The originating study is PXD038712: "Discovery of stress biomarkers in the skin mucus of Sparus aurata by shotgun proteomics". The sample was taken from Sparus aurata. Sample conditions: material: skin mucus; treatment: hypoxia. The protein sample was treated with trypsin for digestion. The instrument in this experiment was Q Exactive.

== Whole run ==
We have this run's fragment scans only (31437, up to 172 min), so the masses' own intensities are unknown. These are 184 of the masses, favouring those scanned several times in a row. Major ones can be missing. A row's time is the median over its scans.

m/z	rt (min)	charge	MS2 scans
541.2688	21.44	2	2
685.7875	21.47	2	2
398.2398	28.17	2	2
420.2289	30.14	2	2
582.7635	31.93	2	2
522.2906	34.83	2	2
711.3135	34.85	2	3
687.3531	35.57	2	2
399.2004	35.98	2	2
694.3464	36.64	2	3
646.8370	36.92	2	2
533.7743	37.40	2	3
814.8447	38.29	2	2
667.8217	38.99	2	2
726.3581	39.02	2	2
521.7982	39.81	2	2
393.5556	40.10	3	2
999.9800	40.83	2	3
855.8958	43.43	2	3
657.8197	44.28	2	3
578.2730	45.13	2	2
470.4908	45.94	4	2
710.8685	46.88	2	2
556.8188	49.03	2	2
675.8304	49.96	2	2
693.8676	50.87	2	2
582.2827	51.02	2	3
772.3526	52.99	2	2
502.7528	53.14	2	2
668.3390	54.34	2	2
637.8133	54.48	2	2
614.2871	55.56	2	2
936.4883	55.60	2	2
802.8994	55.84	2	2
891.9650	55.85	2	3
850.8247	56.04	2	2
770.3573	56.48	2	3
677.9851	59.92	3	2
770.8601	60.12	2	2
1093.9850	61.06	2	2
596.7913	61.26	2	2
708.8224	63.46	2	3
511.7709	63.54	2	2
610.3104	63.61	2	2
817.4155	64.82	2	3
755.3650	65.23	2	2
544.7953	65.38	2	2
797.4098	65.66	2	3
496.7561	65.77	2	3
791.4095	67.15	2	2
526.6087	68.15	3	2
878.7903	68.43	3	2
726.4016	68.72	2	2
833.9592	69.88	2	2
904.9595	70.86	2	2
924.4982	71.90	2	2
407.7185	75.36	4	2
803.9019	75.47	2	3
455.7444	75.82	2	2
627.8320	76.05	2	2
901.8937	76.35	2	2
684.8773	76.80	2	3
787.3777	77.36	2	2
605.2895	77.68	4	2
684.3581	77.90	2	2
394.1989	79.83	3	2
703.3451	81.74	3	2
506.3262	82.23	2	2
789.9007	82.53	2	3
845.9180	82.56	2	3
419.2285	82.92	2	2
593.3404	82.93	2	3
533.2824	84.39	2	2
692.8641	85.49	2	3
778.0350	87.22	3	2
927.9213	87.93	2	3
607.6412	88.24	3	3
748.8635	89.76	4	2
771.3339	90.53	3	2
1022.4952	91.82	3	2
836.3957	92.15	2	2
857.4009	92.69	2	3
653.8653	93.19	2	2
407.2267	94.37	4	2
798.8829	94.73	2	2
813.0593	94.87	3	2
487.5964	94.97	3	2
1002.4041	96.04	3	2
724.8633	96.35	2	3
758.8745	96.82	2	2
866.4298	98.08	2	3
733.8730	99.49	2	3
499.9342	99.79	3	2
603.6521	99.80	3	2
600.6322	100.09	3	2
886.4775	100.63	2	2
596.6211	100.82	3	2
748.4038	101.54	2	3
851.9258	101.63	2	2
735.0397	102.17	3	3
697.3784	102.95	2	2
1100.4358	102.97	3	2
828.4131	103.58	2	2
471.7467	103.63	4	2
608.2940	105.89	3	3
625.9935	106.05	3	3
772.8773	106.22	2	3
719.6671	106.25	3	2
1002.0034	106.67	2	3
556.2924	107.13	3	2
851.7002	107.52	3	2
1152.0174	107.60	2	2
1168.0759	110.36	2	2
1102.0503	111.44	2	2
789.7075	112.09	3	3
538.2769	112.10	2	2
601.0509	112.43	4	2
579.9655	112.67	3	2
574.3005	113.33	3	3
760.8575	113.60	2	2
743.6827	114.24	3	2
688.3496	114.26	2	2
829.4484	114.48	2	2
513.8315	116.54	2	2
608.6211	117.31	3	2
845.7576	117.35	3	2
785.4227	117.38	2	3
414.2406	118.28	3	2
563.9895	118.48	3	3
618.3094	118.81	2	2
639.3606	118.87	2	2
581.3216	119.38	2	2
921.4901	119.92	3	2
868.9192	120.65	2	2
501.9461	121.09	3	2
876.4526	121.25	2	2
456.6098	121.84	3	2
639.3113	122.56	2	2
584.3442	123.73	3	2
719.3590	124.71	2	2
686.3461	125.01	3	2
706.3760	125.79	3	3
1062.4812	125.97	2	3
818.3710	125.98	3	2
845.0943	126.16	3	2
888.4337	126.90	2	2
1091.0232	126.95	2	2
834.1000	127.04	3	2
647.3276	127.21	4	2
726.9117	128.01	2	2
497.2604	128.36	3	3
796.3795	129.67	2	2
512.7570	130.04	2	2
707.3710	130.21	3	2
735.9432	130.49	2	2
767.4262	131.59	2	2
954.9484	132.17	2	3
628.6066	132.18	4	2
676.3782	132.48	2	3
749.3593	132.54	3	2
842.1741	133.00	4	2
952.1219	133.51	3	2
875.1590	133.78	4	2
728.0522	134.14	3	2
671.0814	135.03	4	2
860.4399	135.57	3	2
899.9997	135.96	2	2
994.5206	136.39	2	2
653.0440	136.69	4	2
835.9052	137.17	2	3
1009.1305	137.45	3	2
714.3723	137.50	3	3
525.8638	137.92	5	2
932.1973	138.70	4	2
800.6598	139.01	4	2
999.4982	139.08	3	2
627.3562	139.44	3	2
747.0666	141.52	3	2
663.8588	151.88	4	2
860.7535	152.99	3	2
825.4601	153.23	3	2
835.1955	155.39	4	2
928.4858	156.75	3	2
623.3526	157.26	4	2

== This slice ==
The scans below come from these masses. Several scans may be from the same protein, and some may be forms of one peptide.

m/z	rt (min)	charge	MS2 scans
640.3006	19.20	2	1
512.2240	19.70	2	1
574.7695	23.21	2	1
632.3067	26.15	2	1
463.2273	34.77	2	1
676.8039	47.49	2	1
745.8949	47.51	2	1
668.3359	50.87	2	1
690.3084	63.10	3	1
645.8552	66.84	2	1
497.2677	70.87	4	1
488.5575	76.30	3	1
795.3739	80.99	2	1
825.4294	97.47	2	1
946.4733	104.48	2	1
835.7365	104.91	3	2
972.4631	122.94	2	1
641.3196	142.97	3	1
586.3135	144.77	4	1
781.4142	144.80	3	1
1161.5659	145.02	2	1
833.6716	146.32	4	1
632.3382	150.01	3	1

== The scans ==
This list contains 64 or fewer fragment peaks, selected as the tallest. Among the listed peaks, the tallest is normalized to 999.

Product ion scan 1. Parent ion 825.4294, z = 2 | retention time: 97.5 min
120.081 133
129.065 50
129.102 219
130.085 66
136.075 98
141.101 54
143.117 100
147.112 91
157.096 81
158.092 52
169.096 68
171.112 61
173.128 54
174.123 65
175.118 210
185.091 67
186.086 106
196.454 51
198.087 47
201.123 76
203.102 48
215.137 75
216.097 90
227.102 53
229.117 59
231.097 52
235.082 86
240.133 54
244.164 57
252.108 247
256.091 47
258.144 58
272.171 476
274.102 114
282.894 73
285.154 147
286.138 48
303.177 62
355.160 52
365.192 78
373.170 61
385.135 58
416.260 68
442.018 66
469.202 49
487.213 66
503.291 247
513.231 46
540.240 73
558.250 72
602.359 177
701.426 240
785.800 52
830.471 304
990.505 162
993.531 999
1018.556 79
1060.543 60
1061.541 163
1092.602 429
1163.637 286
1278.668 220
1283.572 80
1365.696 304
Proposed peptides:
1. VGQSDAVYEVVSLQR, 0.99
Peak annotations:
y1	175.118
y2	303.177
y3	416.260
y4	503.291
y5	602.359
y6	701.426
y7	830.471
y8	993.531
y9	1092.602
y10	1163.637
y11	1278.668
y12	1365.696
b2	157.096
b3	285.154
b5	487.213
b6	558.250
y1-NH3	158.092
b4-NH3	355.160
b5-H2O	469.202
b6-H2O	540.240
a2	129.102
internal AV-CO	143.117
internal AV	171.112
internal SL-CO	173.128
internal GQ	186.086
internal QS-H2O	198.087
internal SL	201.123
internal QS	216.097
internal EV	229.117
internal SDA-H2O	256.091
internal SDA	274.102
internal DAV	286.138
internal SDAV	373.170
imm Y	136.075

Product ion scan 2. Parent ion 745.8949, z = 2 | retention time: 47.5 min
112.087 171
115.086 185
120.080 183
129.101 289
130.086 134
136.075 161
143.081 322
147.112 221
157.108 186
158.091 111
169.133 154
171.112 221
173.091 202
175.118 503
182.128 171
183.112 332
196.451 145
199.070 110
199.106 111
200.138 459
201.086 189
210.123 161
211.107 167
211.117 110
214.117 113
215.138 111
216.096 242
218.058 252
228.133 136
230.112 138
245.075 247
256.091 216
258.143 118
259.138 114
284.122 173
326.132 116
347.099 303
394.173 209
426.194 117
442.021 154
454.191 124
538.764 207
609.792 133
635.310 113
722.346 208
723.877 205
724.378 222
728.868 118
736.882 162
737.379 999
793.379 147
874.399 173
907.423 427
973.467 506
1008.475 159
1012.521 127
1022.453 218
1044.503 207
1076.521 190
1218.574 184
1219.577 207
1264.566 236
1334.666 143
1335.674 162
Proposed peptides:
1. RALAAGFGTNANATR, 0.60
2. something else, 0.40
Peak annotations:
y1	175.118
y10	1008.475
y14	1334.666
y1-H2O	157.108
y1-NH3	158.091
y2-NH3	259.138
b2-NH3	211.117
b11-H2O	1012.521
parent-H2O 2+	736.882
parent-NH3 2+	737.379
imm R-NH3	112.087
imm F	120.080
y14 isotope	1335.674

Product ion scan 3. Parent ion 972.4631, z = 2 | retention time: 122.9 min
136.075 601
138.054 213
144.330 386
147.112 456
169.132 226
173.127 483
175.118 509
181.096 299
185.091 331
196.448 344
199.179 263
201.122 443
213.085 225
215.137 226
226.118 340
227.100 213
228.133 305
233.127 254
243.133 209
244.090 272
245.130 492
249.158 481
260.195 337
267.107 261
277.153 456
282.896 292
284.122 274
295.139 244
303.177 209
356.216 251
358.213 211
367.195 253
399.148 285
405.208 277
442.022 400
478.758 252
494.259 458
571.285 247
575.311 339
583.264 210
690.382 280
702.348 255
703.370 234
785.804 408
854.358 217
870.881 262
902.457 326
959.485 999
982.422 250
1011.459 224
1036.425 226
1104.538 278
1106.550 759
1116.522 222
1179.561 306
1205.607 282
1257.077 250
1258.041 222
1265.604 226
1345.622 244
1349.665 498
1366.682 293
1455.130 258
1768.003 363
Proposed peptides:
1. LYNSC(cam)TVFGPDGEMILK, 0.99
Peak annotations:
y1	147.112
y2	260.195
y6	690.382
y8	902.457
y9	959.485
y10	1106.550
y11	1205.607
b2	277.153
a2	249.158
internal MIL	358.213
internal PDGE	399.148
internal TVFG	405.208
imm Y	136.075

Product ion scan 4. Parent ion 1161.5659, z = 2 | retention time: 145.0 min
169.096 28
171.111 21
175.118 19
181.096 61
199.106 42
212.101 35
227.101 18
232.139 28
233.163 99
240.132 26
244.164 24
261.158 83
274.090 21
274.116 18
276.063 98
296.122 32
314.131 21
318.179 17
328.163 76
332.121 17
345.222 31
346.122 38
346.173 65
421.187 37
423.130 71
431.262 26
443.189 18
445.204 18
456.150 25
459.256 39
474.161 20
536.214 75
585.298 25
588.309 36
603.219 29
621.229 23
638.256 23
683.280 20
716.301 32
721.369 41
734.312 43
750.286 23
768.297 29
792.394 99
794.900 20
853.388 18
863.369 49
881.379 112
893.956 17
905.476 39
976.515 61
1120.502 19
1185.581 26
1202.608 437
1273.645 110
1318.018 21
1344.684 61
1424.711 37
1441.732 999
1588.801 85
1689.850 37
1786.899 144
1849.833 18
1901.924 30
Proposed peptides:
1. LFC(cam)DPTFPAAPEALGFNELGR, 0.99
Peak annotations:
y1	175.118
y2	232.139
y3	345.222
y5	588.309
y7	792.394
y8	905.476
y9	976.515
y11	1202.608
y12	1273.645
y13	1344.684
y14	1441.732
y14 2+	721.369
y15	1588.801
y15 2+	794.900
y16	1689.850
y17	1786.899
y17 2+	893.956
y18	1901.924
b2	261.158
b3	421.187
b4	536.214
b6	734.312
b7	881.379
b10	1120.502
y11-NH3	1185.581
y14-NH3	1424.711
b6-H2O	716.301
b7-H2O	863.369
a2	233.163
a7	853.388
internal PA	169.096
internal LG	171.111
internal PT-H2O	181.096
internal PT	199.106
internal PE	227.101
internal PAA	240.132
internal C(cam)D	276.063
internal DPT-H2O	296.122
internal DPT	314.131
internal LGF	318.179
internal PTF-H2O	328.163
internal PTF	346.173
internal FC(cam)D	423.130
internal C(cam)DPT	474.161
internal PTFPAA	585.298

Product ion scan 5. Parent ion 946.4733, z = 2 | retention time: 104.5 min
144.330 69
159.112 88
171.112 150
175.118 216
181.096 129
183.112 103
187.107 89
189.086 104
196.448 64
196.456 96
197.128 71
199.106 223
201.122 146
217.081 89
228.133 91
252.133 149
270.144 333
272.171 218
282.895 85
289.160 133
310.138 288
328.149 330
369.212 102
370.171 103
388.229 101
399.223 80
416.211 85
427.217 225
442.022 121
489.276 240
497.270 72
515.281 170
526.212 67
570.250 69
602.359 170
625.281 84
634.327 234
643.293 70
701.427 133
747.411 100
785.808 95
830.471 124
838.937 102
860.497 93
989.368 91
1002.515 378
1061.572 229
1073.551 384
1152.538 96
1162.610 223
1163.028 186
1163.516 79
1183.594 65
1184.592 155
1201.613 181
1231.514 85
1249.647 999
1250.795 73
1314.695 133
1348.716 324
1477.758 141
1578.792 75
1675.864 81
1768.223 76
Proposed peptides:
1. SEPTEVSTNSLINTFPR, 0.99
Peak annotations:
y1	175.118
y2	272.171
y5	634.327
y6	747.411
y7	860.497
y9	1061.572
y10	1162.610
y11	1249.647
y12	1348.716
y13	1477.758
y14	1578.792
y15	1675.864
b2	217.081
b6	643.293
b5-H2O	526.212
b6-H2O	625.281
a2	189.086
internal EPT-H2O	310.138
internal EPT	328.149
internal TNSL	416.211
internal PTEV	427.217

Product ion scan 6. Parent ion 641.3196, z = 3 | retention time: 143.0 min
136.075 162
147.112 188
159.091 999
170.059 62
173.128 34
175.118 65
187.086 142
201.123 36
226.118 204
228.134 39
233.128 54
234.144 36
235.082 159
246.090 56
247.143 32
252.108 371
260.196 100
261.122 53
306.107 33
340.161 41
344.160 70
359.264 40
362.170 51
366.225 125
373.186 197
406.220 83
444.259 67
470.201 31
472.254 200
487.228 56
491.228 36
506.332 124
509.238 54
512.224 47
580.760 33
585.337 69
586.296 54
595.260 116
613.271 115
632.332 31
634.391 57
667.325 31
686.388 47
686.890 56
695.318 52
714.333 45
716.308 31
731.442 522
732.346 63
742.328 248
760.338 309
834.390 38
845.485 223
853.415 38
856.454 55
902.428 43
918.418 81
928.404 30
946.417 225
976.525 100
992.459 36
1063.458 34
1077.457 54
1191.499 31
Proposed peptides:
1. NHPYTFWMNPQFVIK, 0.99
Peak annotations:
y1	147.112
y2	260.196
y3	359.264
y4	506.332
y5	634.391
y6	731.442
y6 2+	366.225
y7	845.485
y8	976.525
b2	252.108
b4	512.224
b5	613.271
b6	760.338
b7	946.417
b8	1077.457
b9	1191.499
b2-NH3	235.082
b5-H2O	595.260
b6-H2O	742.328
b7-H2O	928.404
a6	732.346
a7	918.418
internal PQ	226.118
internal PY-CO	233.128
internal MN	246.090
internal FV	247.143
internal PY	261.122
internal NPQ	340.161
internal PYT-H2O	344.160
internal PYT	362.170
internal PQF	373.186
internal PQFV	472.254
internal NPQF	487.228
internal PYTF	509.238
internal PQFVI	585.337
internal PYTFW	695.318
imm Y	136.075
imm W	159.091

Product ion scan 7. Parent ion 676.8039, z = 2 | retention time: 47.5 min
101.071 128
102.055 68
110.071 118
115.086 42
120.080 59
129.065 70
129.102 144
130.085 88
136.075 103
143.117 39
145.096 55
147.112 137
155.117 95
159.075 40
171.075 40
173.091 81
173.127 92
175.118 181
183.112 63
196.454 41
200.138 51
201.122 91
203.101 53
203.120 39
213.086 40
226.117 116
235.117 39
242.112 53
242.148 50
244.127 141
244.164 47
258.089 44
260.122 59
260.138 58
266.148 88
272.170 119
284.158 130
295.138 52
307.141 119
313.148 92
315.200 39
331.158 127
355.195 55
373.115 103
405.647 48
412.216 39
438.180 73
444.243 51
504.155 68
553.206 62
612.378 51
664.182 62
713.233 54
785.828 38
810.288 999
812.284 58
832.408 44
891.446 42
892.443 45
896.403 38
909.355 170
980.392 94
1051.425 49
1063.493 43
Proposed peptides:
1. LSTAAVPC(cam)DMC(cam)K, 0.99
Peak annotations:
y1	147.112
y2	307.141
y3	438.180
y4	553.206
y5	713.233
y6	810.288
y6 2+	405.647
y7	909.355
y8	980.392
y9	1051.425
b2	201.122
b5	444.243
y1-H2O	129.102
y1-NH3	130.085
b2-H2O	183.112
b3-H2O	284.158
b4-H2O	355.195
a2	173.127
internal TA-CO	145.096
internal TA	173.091
internal TAA-H2O	226.117
internal STA-H2O	242.112
internal AAV	242.148
internal TAA	244.127
internal PC(cam)	258.089
internal STA	260.122
internal STAA	331.158
internal PC(cam)D	373.115
internal PC(cam)DM	504.155
internal PC(cam)DMC(cam)	664.182

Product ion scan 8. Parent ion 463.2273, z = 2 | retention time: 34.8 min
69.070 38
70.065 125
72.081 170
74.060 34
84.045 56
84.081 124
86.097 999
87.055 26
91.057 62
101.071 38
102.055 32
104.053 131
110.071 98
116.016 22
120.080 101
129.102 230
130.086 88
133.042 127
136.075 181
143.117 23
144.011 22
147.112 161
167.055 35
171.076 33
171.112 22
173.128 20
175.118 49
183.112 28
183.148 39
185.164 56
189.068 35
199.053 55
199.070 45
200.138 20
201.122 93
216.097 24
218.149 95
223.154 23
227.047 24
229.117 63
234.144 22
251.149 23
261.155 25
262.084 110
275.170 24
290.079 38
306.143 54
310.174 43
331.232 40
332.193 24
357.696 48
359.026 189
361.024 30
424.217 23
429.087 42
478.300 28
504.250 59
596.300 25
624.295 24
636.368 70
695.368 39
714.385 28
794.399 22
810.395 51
Proposed peptides:
1. C(cam)ESAFLAK, 0.99
Peak annotations:
y1	147.112
y2	218.149
y3	331.232
y4	478.300
y5 2+	275.170
y6	636.368
b2	290.079
y1-H2O	129.102
y1-NH3	130.086
y2-H2O	200.138
y2-NH3	201.122
y6-NH3 2+	310.174
a1	133.042
a2	262.084
internal SAF	306.143
internal AFL	332.193
imm E-H2O	84.045
imm K-NH3	84.081
imm L/I	86.097
imm E	102.055
imm F	120.080

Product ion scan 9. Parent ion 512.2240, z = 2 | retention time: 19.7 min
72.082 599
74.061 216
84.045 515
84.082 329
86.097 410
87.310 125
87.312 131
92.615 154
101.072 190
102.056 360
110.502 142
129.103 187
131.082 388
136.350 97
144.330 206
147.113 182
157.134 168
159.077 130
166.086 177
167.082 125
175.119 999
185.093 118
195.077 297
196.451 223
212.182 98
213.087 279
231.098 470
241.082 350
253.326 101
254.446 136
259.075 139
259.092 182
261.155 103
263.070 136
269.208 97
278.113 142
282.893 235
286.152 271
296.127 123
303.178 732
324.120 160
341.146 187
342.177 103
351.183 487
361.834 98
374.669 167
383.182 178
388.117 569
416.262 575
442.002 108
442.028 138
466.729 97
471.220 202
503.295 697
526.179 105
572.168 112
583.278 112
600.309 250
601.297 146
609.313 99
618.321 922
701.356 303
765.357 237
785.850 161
Proposed peptides:
1. EEM(ox)DSLQR, 0.99
Peak annotations:
y1	175.119
y2	303.178
y3	416.262
y4	503.295
y5	618.321
y6	765.357
y6 2+	383.182
b2	259.092
y2-NH3	286.152
y5-H2O	600.309
y5-NH3	601.297
y6-CH4SO	701.356
y6-CH4SO 2+	351.183
y6-NH3 2+	374.669
b2-H2O	241.082
b3-H2O	388.117
a1	102.056
a2	231.098
internal M(ox)D	263.070
imm E-H2O	84.045
imm L/I	86.097
imm Q	101.072

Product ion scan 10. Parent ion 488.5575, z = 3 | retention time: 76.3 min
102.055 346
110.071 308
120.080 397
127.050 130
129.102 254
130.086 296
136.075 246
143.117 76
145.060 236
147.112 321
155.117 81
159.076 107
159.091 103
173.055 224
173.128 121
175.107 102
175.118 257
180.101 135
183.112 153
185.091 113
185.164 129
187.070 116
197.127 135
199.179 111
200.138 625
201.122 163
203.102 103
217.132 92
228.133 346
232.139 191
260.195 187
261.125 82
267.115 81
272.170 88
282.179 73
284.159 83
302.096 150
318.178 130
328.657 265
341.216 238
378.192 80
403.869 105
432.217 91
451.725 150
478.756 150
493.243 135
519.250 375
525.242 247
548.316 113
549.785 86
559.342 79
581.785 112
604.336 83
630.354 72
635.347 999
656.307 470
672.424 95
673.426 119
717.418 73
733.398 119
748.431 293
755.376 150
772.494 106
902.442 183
Proposed peptides:
1. DGELM(ox)FVHSAEGR, 0.99
Peak annotations:
y1	175.118
y2	232.139
y4	432.217
y5	519.250
y6	656.307
y6 2+	328.657
y7	755.376
y7 2+	378.192
y8	902.442
y8 2+	451.725
y9 2+	525.242
y10 2+	581.785
b2	173.055
b3	302.096
y9-CH4SO 2+	493.243
y10-CH4SO 2+	549.785
a2	145.060
imm E	102.055
imm H	110.071
imm F	120.080

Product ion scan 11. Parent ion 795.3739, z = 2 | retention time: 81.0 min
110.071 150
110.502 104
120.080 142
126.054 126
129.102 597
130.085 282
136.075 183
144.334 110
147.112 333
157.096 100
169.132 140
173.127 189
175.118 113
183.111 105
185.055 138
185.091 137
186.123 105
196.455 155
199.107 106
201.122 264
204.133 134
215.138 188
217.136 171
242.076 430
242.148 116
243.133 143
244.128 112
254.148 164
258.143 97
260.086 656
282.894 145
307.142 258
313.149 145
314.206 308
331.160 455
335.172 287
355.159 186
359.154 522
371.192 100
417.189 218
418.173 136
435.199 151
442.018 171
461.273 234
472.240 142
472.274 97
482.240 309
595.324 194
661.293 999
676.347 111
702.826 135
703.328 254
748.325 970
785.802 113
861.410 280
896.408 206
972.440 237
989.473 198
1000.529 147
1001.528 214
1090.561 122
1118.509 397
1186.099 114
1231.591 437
Proposed peptides:
1. DSGVLEQLSPEQC(cam)K, 0.99
Peak annotations:
y1	147.112
y2	307.142
y3	435.199
y5	661.293
y6	748.325
y7	861.410
y8	989.473
y9	1118.509
y10	1231.591
b3	260.086
b4	359.154
b5	472.240
y1-H2O	129.102
y1-NH3	130.085
y3-H2O	417.189
y3-NH3	418.173
y8-NH3	972.440
b2-H2O	185.055
b3-H2O	242.076
a4	331.160
internal GV	157.096
internal LS-CO	173.127
internal LS-H2O	183.111
internal SP	185.091
internal LS	201.122
internal LE-CO	215.138
internal QL	242.148
internal LE	243.133
internal SGV	244.128
internal PEQ	355.159
internal LEQ	371.192

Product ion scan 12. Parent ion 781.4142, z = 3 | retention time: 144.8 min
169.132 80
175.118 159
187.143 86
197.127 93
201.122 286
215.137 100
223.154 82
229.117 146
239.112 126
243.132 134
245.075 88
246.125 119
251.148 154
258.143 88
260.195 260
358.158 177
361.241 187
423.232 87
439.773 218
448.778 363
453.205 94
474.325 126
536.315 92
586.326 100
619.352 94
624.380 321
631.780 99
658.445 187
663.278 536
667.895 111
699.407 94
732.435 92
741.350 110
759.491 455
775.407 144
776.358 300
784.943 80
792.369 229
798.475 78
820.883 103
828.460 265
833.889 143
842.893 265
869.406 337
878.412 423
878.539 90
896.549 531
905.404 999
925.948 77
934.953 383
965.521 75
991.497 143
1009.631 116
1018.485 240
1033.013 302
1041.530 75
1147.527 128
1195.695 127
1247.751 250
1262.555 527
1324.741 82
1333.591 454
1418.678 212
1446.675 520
Proposed peptides:
1. RYNNDLELEDAIHTAILTLK, 0.99
Peak annotations:
y2	260.195
y3	361.241
y4	474.325
y6	658.445
y7	759.491
y8	896.549
y8 2+	448.778
y9	1009.631
y11	1195.695
y12	1324.741
b5	663.278
b6	776.358
b7	905.404
b7 2+	453.205
b8	1018.485
b9	1147.527
b10	1262.555
b10 2+	631.780
b11	1333.591
b12	1446.675
b13 2+	792.369
b14 2+	842.893
b15 2+	878.412
b16 2+	934.953
b17 2+	991.497
y8-H2O	878.539
y8-H2O 2+	439.773
b14-H2O 2+	833.889
b15-H2O 2+	869.406
b16-H2O 2+	925.948
b18-H2O 2+	1033.013
a12	1418.678
parent-H2O 3+	775.407
internal LT-CO	187.143
internal LT-H2O	197.127
internal DL-CO	201.122
internal LT	215.137
internal IH-CO	223.154
internal DL	229.117
internal HT	239.112
internal LE	243.132
internal ED	245.075
internal IH	251.148
internal DLE	358.158
internal AIHT	423.232

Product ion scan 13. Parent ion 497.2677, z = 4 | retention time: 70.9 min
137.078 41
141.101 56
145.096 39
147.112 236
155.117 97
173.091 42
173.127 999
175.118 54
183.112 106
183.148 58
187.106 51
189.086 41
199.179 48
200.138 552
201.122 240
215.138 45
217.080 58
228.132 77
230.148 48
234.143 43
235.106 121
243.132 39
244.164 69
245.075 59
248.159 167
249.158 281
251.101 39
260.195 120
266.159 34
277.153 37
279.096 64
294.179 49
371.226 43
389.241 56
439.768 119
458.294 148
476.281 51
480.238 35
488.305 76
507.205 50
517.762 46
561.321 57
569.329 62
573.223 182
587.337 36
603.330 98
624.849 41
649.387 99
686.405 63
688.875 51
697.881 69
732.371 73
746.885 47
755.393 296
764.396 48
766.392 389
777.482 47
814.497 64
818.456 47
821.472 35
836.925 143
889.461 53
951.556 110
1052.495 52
Proposed peptides:
1. SILYDEQSVHKVEPITK, 0.99
Peak annotations:
y1	147.112
y2	248.159
y4	458.294
y5	587.337
y6	686.405
y7	814.497
y8	951.556
y8 2+	476.281
y10 2+	569.329
y12 2+	697.881
y13 2+	755.393
y14 2+	836.925
b2	201.122
y2-H2O	230.148
y11-NH3 2+	624.849
y12-H2O 2+	688.875
y13-NH3 2+	746.885
b2-H2O	183.112
a2	173.127
internal SV	187.106
internal IT	215.138
internal DE-CO	217.080
internal DE	245.075
internal LY-CO	249.158
internal YD-CO	251.101
internal HK	266.159
internal LY	277.153
internal YD	279.096

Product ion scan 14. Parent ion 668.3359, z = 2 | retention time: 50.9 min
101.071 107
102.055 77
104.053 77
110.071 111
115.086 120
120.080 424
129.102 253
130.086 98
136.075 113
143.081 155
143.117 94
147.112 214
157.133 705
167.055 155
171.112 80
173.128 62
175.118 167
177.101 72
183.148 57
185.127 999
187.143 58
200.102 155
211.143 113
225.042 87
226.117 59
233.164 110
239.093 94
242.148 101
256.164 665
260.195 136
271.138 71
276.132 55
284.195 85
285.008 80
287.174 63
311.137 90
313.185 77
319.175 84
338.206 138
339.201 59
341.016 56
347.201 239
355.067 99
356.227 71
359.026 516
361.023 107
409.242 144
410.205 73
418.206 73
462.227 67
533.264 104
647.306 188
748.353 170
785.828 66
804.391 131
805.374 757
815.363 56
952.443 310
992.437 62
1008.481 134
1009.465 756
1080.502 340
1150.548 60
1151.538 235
Proposed peptides:
1. ALAAGFGTNAN(deam)ATR, 0.99
Peak annotations:
y1	175.118
y3	347.201
y4	462.227
y5	533.264
y6	647.306
y7	748.353
y8	805.374
y9	952.443
y10	1009.465
y11	1080.502
y12	1151.538
b2	185.127
b3	256.164
y10-NH3	992.437
a2	157.133
internal AA-CO	115.086
internal AA	143.081
internal AAG	200.102
internal AGF	276.132
internal LAAG	313.185
imm F	120.080

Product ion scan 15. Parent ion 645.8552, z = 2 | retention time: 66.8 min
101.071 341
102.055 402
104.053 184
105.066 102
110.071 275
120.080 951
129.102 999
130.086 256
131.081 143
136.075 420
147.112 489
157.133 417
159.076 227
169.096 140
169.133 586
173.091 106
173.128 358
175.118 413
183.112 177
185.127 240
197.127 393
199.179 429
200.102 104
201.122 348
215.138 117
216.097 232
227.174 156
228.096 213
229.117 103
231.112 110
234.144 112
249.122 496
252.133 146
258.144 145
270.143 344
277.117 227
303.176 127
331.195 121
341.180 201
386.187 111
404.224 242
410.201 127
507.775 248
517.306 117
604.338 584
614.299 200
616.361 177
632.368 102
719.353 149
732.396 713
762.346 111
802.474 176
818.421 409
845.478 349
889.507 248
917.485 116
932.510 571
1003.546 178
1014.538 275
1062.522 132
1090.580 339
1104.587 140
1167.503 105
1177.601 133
Proposed peptides:
1. LSSASLQSLTQR, 0.99
Peak annotations:
y1	175.118
y2	303.176
y3	404.224
y4	517.306
y5	604.338
y6	732.396
y7	845.478
y8	932.510
y9	1003.546
y10	1090.580
y11	1177.601
b2	201.122
b2-H2O	183.112
b3-H2O	270.143
b4-H2O	341.180
a2	173.128
imm Q	101.071

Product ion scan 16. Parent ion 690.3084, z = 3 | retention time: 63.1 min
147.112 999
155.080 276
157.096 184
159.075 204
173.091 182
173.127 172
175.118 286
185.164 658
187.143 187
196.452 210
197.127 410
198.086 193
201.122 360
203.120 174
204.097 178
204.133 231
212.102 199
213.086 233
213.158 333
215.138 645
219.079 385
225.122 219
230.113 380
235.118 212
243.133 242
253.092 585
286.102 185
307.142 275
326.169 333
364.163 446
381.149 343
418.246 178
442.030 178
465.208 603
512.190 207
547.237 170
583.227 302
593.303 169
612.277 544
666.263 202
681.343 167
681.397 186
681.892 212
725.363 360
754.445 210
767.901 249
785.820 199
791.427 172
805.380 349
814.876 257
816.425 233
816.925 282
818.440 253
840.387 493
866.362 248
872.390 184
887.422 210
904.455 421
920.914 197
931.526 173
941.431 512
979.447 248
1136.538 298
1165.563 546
Proposed peptides:
1. DHQMATTGGTQTDLFTC(cam)GK, 0.99
Peak annotations:
y1	147.112
y2	204.133
y3	364.163
y4	465.208
y5	612.277
y6	725.363
y7	840.387
y8	941.431
b2	253.092
b3	381.149
b4	512.190
b5	583.227
b6-H2O	666.263

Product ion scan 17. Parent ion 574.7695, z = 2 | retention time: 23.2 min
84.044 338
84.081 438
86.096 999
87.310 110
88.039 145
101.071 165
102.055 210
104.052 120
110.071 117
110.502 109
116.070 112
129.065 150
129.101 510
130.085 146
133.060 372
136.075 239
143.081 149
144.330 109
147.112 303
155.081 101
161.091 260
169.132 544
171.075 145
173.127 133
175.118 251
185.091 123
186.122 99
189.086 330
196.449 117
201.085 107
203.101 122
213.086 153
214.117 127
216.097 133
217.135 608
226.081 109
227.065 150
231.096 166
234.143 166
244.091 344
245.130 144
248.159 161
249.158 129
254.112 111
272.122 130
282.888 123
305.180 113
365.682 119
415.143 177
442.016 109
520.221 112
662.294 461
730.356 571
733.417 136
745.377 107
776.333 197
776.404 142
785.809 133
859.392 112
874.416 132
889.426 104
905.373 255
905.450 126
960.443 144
Proposed peptides:
1. TSTEPLDEEK, 0.99
Peak annotations:
y1	147.112
y4	520.221
y6	730.356
y6 2+	365.682
y7	859.392
y8	960.443
b2	189.086
y1-H2O	129.101
y1-NH3	130.085
b2-H2O	171.075
b3-H2O	272.122
a2	161.091
imm E-H2O	84.044
imm K-NH3	84.081
imm L/I	86.096
imm D	88.039
imm E	102.055

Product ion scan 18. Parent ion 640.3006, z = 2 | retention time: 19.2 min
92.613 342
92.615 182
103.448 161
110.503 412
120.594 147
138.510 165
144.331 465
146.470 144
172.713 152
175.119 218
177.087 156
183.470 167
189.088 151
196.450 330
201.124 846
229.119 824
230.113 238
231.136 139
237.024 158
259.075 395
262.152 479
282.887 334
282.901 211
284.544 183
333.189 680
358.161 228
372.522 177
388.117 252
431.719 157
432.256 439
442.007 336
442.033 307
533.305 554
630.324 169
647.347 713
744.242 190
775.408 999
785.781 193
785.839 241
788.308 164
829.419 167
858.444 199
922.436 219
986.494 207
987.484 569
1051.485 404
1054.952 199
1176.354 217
Proposed peptides:
1. VEEM(ox)QNTVASR, 0.99
Peak annotations:
y1	175.119
y2	262.152
y3	333.189
y4	432.256
y5	533.305
y6	647.347
y7	775.408
y8	922.436
y9	1051.485
b2	229.119
b3	358.161
y6-NH3	630.324
y8-CH4SO	858.444
y9-CH4SO	987.484
a2	201.124

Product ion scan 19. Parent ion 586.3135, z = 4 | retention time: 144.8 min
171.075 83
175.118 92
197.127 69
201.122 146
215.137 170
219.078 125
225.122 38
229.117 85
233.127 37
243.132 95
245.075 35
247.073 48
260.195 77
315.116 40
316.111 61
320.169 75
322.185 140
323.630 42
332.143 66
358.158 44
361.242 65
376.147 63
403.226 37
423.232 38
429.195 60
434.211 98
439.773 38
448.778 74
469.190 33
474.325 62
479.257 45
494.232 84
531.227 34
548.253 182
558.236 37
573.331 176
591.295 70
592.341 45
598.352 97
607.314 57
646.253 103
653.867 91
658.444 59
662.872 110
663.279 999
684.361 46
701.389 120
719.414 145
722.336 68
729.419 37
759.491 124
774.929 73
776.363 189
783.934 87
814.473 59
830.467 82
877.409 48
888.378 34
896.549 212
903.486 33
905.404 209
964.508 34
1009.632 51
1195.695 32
Same neutral mass as scan 12, in a different charge state and at about the same time. Recurring here: scan 12's y3, y4, y6, y7, y8, y8 2+, y9 and y11.
Proposed peptides:
1. RYNNDLELEDAIHTAILTLK, 0.99
Peak annotations:
y2	260.195
y3	361.242
y4	474.325
y6	658.444
y7	759.491
y8	896.549
y8 2+	448.778
y9	1009.632
y11	1195.695
y11 2+	598.352
y12 2+	662.872
y13 2+	719.414
y14 2+	783.934
b2	320.169
b3	434.211
b4	548.253
b5	663.279
b5 2+	332.143
b6	776.363
b7	905.404
y8-H2O 2+	439.773
y12-H2O 2+	653.867
y14-H2O 2+	774.929
b4-NH3	531.227
b5-NH3	646.253
b5-NH3 2+	323.630
b7-NH3	888.378
a7	877.409
internal LT-H2O	197.127
internal DL-CO	201.122
internal LT	215.137
internal LE-H2O	225.122
internal DL	229.117
internal LE	243.132
internal ED	245.075
internal EDA	316.111
internal AIH	322.185
internal DLE	358.158
internal AIHT	423.232
internal LEDA	429.195

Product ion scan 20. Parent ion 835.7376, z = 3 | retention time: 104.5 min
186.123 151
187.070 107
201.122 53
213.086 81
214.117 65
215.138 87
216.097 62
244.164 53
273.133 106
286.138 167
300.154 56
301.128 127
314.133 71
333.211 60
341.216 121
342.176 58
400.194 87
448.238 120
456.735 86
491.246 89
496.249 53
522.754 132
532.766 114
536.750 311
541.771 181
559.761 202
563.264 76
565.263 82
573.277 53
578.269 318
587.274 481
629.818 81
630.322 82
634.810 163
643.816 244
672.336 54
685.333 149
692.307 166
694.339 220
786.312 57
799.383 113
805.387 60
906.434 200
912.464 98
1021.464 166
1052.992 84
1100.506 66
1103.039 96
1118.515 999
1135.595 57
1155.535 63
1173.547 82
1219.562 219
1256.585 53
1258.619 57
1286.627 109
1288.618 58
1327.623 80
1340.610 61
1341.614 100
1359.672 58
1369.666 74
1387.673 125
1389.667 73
Proposed peptides:
1. HYNRVELC(cam)TLTPDTIEDDSVK, 0.99
Peak annotations:
y3	333.211
y4	448.238
y5	563.264
y6	692.307
y7	805.387
y8	906.434
y9	1021.464
y10	1118.515
y10 2+	559.761
y11	1219.562
y19 2+	1103.039
b2	301.128
b4 2+	286.138
b6	799.383
b6 2+	400.194
b7	912.464
b7 2+	456.735
b8 2+	536.750
b9	1173.547
b9 2+	587.274
b10	1286.627
b10 2+	643.816
b11	1387.673
b11 2+	694.339
y10-H2O	1100.506
b9-H2O	1155.535
b9-H2O 2+	578.269
b10-H2O 2+	634.810
b11-H2O	1369.666
b11-H2O 2+	685.333
a2	273.133
a11	1359.672
internal PD	213.086
internal TL	215.138
internal TPD	314.133

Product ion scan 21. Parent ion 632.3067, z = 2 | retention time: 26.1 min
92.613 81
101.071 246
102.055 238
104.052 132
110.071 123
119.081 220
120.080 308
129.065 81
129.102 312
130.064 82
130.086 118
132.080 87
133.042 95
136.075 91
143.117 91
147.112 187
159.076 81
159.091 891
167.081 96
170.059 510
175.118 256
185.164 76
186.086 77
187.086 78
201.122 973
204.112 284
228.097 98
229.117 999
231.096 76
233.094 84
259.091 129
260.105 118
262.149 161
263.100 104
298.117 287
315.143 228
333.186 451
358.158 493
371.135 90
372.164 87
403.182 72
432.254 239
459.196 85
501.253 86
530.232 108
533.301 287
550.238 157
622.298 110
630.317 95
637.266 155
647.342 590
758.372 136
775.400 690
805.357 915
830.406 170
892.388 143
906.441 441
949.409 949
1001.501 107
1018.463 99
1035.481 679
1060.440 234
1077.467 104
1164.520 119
Compared with scan 18, this peptide measures about 15.99 Da lighter. The peaks in common include scan 18's b3, y1, y2, y3, y4, y5, y6 and y7. Moved by the same mass: scan 18's y8 to 906.441, y9 to 1035.481.
Proposed peptides:
1. VEEMQNTVASR, 0.90
Peak annotations:
y1	175.118
y2	262.149
y3	333.186
y4	432.254
y5	533.301
y6	647.342
y7	775.400
y8	906.441
y9	1035.481
y10	1164.520
b2	229.117
b3	358.158
y6-NH3	630.317
y7-NH3	758.372
y9-NH3	1018.463
a2	201.122
internal AS	159.076
internal EE-CO	231.096
internal EE	259.091
internal MQ	260.105
imm Q	101.071
imm E	102.055
imm M	104.052

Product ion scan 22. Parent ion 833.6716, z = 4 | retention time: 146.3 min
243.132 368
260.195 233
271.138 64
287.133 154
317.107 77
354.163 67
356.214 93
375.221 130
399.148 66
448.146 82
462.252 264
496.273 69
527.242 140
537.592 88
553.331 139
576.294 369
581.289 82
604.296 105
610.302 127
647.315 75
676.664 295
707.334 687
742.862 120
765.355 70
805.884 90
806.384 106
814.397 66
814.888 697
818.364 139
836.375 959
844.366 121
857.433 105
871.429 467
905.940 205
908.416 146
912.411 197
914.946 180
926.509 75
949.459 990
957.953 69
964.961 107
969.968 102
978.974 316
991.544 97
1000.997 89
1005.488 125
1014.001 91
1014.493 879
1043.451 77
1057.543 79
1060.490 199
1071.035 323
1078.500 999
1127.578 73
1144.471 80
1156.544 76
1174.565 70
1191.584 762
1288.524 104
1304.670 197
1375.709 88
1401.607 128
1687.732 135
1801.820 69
Proposed peptides:
1. IVKPNGEKPDEFESGISQALLELEMNSDLK isolated at M+1, 0.90
Peak annotations:
y2	260.195
y3	375.221
y4	462.252
y5	576.294
y6	707.334
y7	836.375
y8	949.459
y9	1078.500
y10	1191.584
y11	1304.670
y12	1375.709
b15 2+	814.397
b19 2+	1014.001
y7-H2O	818.364
y9-H2O	1060.490
y10-NH3	1174.565
b15-NH3 2+	805.884
b17-NH3 2+	905.940
b18-NH3 2+	969.968
b19-NH3 2+	1005.488
internal LE	243.132
internal SQA	287.133
internal NSD	317.107
internal LLE	356.214
internal MNSD	448.146
b15-NH3 2+ isotope	806.384

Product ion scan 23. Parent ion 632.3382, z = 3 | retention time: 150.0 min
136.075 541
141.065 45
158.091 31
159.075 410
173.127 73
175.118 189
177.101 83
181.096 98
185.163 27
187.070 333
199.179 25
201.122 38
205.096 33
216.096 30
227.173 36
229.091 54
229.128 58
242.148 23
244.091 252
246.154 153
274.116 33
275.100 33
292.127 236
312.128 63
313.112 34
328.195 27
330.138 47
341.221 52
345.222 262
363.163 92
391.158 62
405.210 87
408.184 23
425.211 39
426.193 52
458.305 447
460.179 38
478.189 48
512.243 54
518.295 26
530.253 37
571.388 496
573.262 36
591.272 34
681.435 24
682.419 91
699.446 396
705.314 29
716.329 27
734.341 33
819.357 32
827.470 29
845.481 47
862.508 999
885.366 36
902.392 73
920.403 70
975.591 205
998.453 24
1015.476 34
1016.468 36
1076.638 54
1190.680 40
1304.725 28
Proposed peptides:
1. DAGFSLNNTIYQLLVAR, 0.99
Peak annotations:
y1	175.118
y2	246.154
y3	345.222
y4	458.305
y5	571.388
y6	699.446
y7	862.508
y8	975.591
y9	1076.638
y10	1190.680
y11	1304.725
b2	187.070
b3	244.091
b4	391.158
b5	478.189
b6	591.272
b7	705.314
b8	819.357
b9	920.403
y1-NH3	158.091
y2-NH3	229.128
y3-NH3	328.195
y6-NH3	682.419
y7-NH3	845.481
b5-H2O	460.179
b6-H2O	573.262
b9-H2O	902.392
b10-H2O	1015.476
b10-NH3	1016.468
a2	159.075
a3	216.096
a4	363.163
internal SL-CO	173.127
internal GF-CO	177.101
internal LL-CO	199.179
internal SL	201.122
internal GF	205.096
internal LL	227.173
internal NN	229.091
internal QL	242.148
internal YQ	292.127
internal NNT-H2O	312.128
internal NNT	330.138
internal IYQ	405.210
internal IYQL	518.295
imm Y	136.075

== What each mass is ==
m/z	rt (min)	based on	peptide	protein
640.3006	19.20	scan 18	VEEM(ox)QNTVASR	GOLGA3
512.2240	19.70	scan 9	EEM(ox)DSLQR	GOLGA3
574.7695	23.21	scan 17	TSTEPLDEEK	RABGAP1L
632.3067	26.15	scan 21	VEEMQNTVASR	GOLGA3
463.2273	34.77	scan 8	C(cam)ESAFLAK	RPL24
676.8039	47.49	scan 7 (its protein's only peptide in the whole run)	LSTAAVPC(cam)DMC(cam)K	Tripartite motif containing 25, like (A0A671Z068) (rests on one peptide)
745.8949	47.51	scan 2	RALAAGFGTNANATR (uncertain)	calpain-2 (A0A671UTC0), if the peptide is right
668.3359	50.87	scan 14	ALAAGFGTNAN(deam)ATR	calpain-2 (A0A671UTC0)
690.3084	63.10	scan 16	DHQMATTGGTQTDLFTC(cam)GK	TCEA1
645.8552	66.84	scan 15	LSSASLQSLTQR	arhgef15b
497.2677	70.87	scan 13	SILYDEQSVHKVEPITK	PSMA2
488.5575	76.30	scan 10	DGELM(ox)FVHSAEGR	calpain-2 (A0A671UTC0)
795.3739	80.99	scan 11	DSGVLEQLSPEQC(cam)K	arhgef15b
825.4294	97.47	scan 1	VGQSDAVYEVVSLQR	RABGAP1L
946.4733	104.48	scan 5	SEPTEVSTNSLINTFPR	TCEA1
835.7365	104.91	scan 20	HYNRVELC(cam)TLTPDTIEDDSVK	calpain-2 (A0A671UTC0)
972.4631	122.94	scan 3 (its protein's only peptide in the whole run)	LYNSC(cam)TVFGPDGEMILK	NIT2 (rests on one peptide)
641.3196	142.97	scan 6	NHPYTFWMNPQFVIK	calpain-2 (A0A671UTC0)
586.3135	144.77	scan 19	RYNNDLELEDAIHTAILTLK	PSMA2
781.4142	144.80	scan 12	RYNNDLELEDAIHTAILTLK	PSMA2
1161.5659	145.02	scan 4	LFC(cam)DPTFPAAPEALGFNELGR	calpain-2 (A0A671UTC0)
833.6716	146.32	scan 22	IVKPNGEKPDEFESGISQALLELEMNSDLK isolated at M+1	RPS7
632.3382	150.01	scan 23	DAGFSLNNTIYQLLVAR	calpain-2 (A0A671UTC0)

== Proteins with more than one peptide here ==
- Scans 1 and 17: 2 peptides of RAB GTPase activating protein 1 like (RABGAP1L, A0A671V3M4). These scans cover residues 430-444 and 943-952 of its 1032 residues.
- Scans 4, 6, 10, 14, 20 and 23: 6 peptides of calpain-2 (LOC115583005, A0A671UTC0). These scans cover residues 13-26, 45-65, 162-174, 331-351, 373-387 and 631-647 of its 709 residues. Scan 2 may belong here too.
- Scans 5 and 16: 2 peptides of Transcription elongation factor (TCEA1, A0A671V9D9). These scans cover residues 126-142 and 256-274 of its 339 residues.
- Scans 9, 18 and 21: 2 peptides of Golgin A3 (GOLGA3, A0A671TGZ9). These scans cover residues 557-567 and 1476-1483 of its 1538 residues.
- Scans 11 and 15: 2 peptides of Rho guanine nucleotide exchange factor 15b (arhgef15b, A0A671VR00). These scans cover residues 454-465 and 583-596 of its 1027 residues.
- Scans 12, 13 and 19: 2 peptides of Proteasome subunit alpha type (PSMA2, A0A671WDG8). These scans cover residues 54-70 and 177-196 of its 234 residues.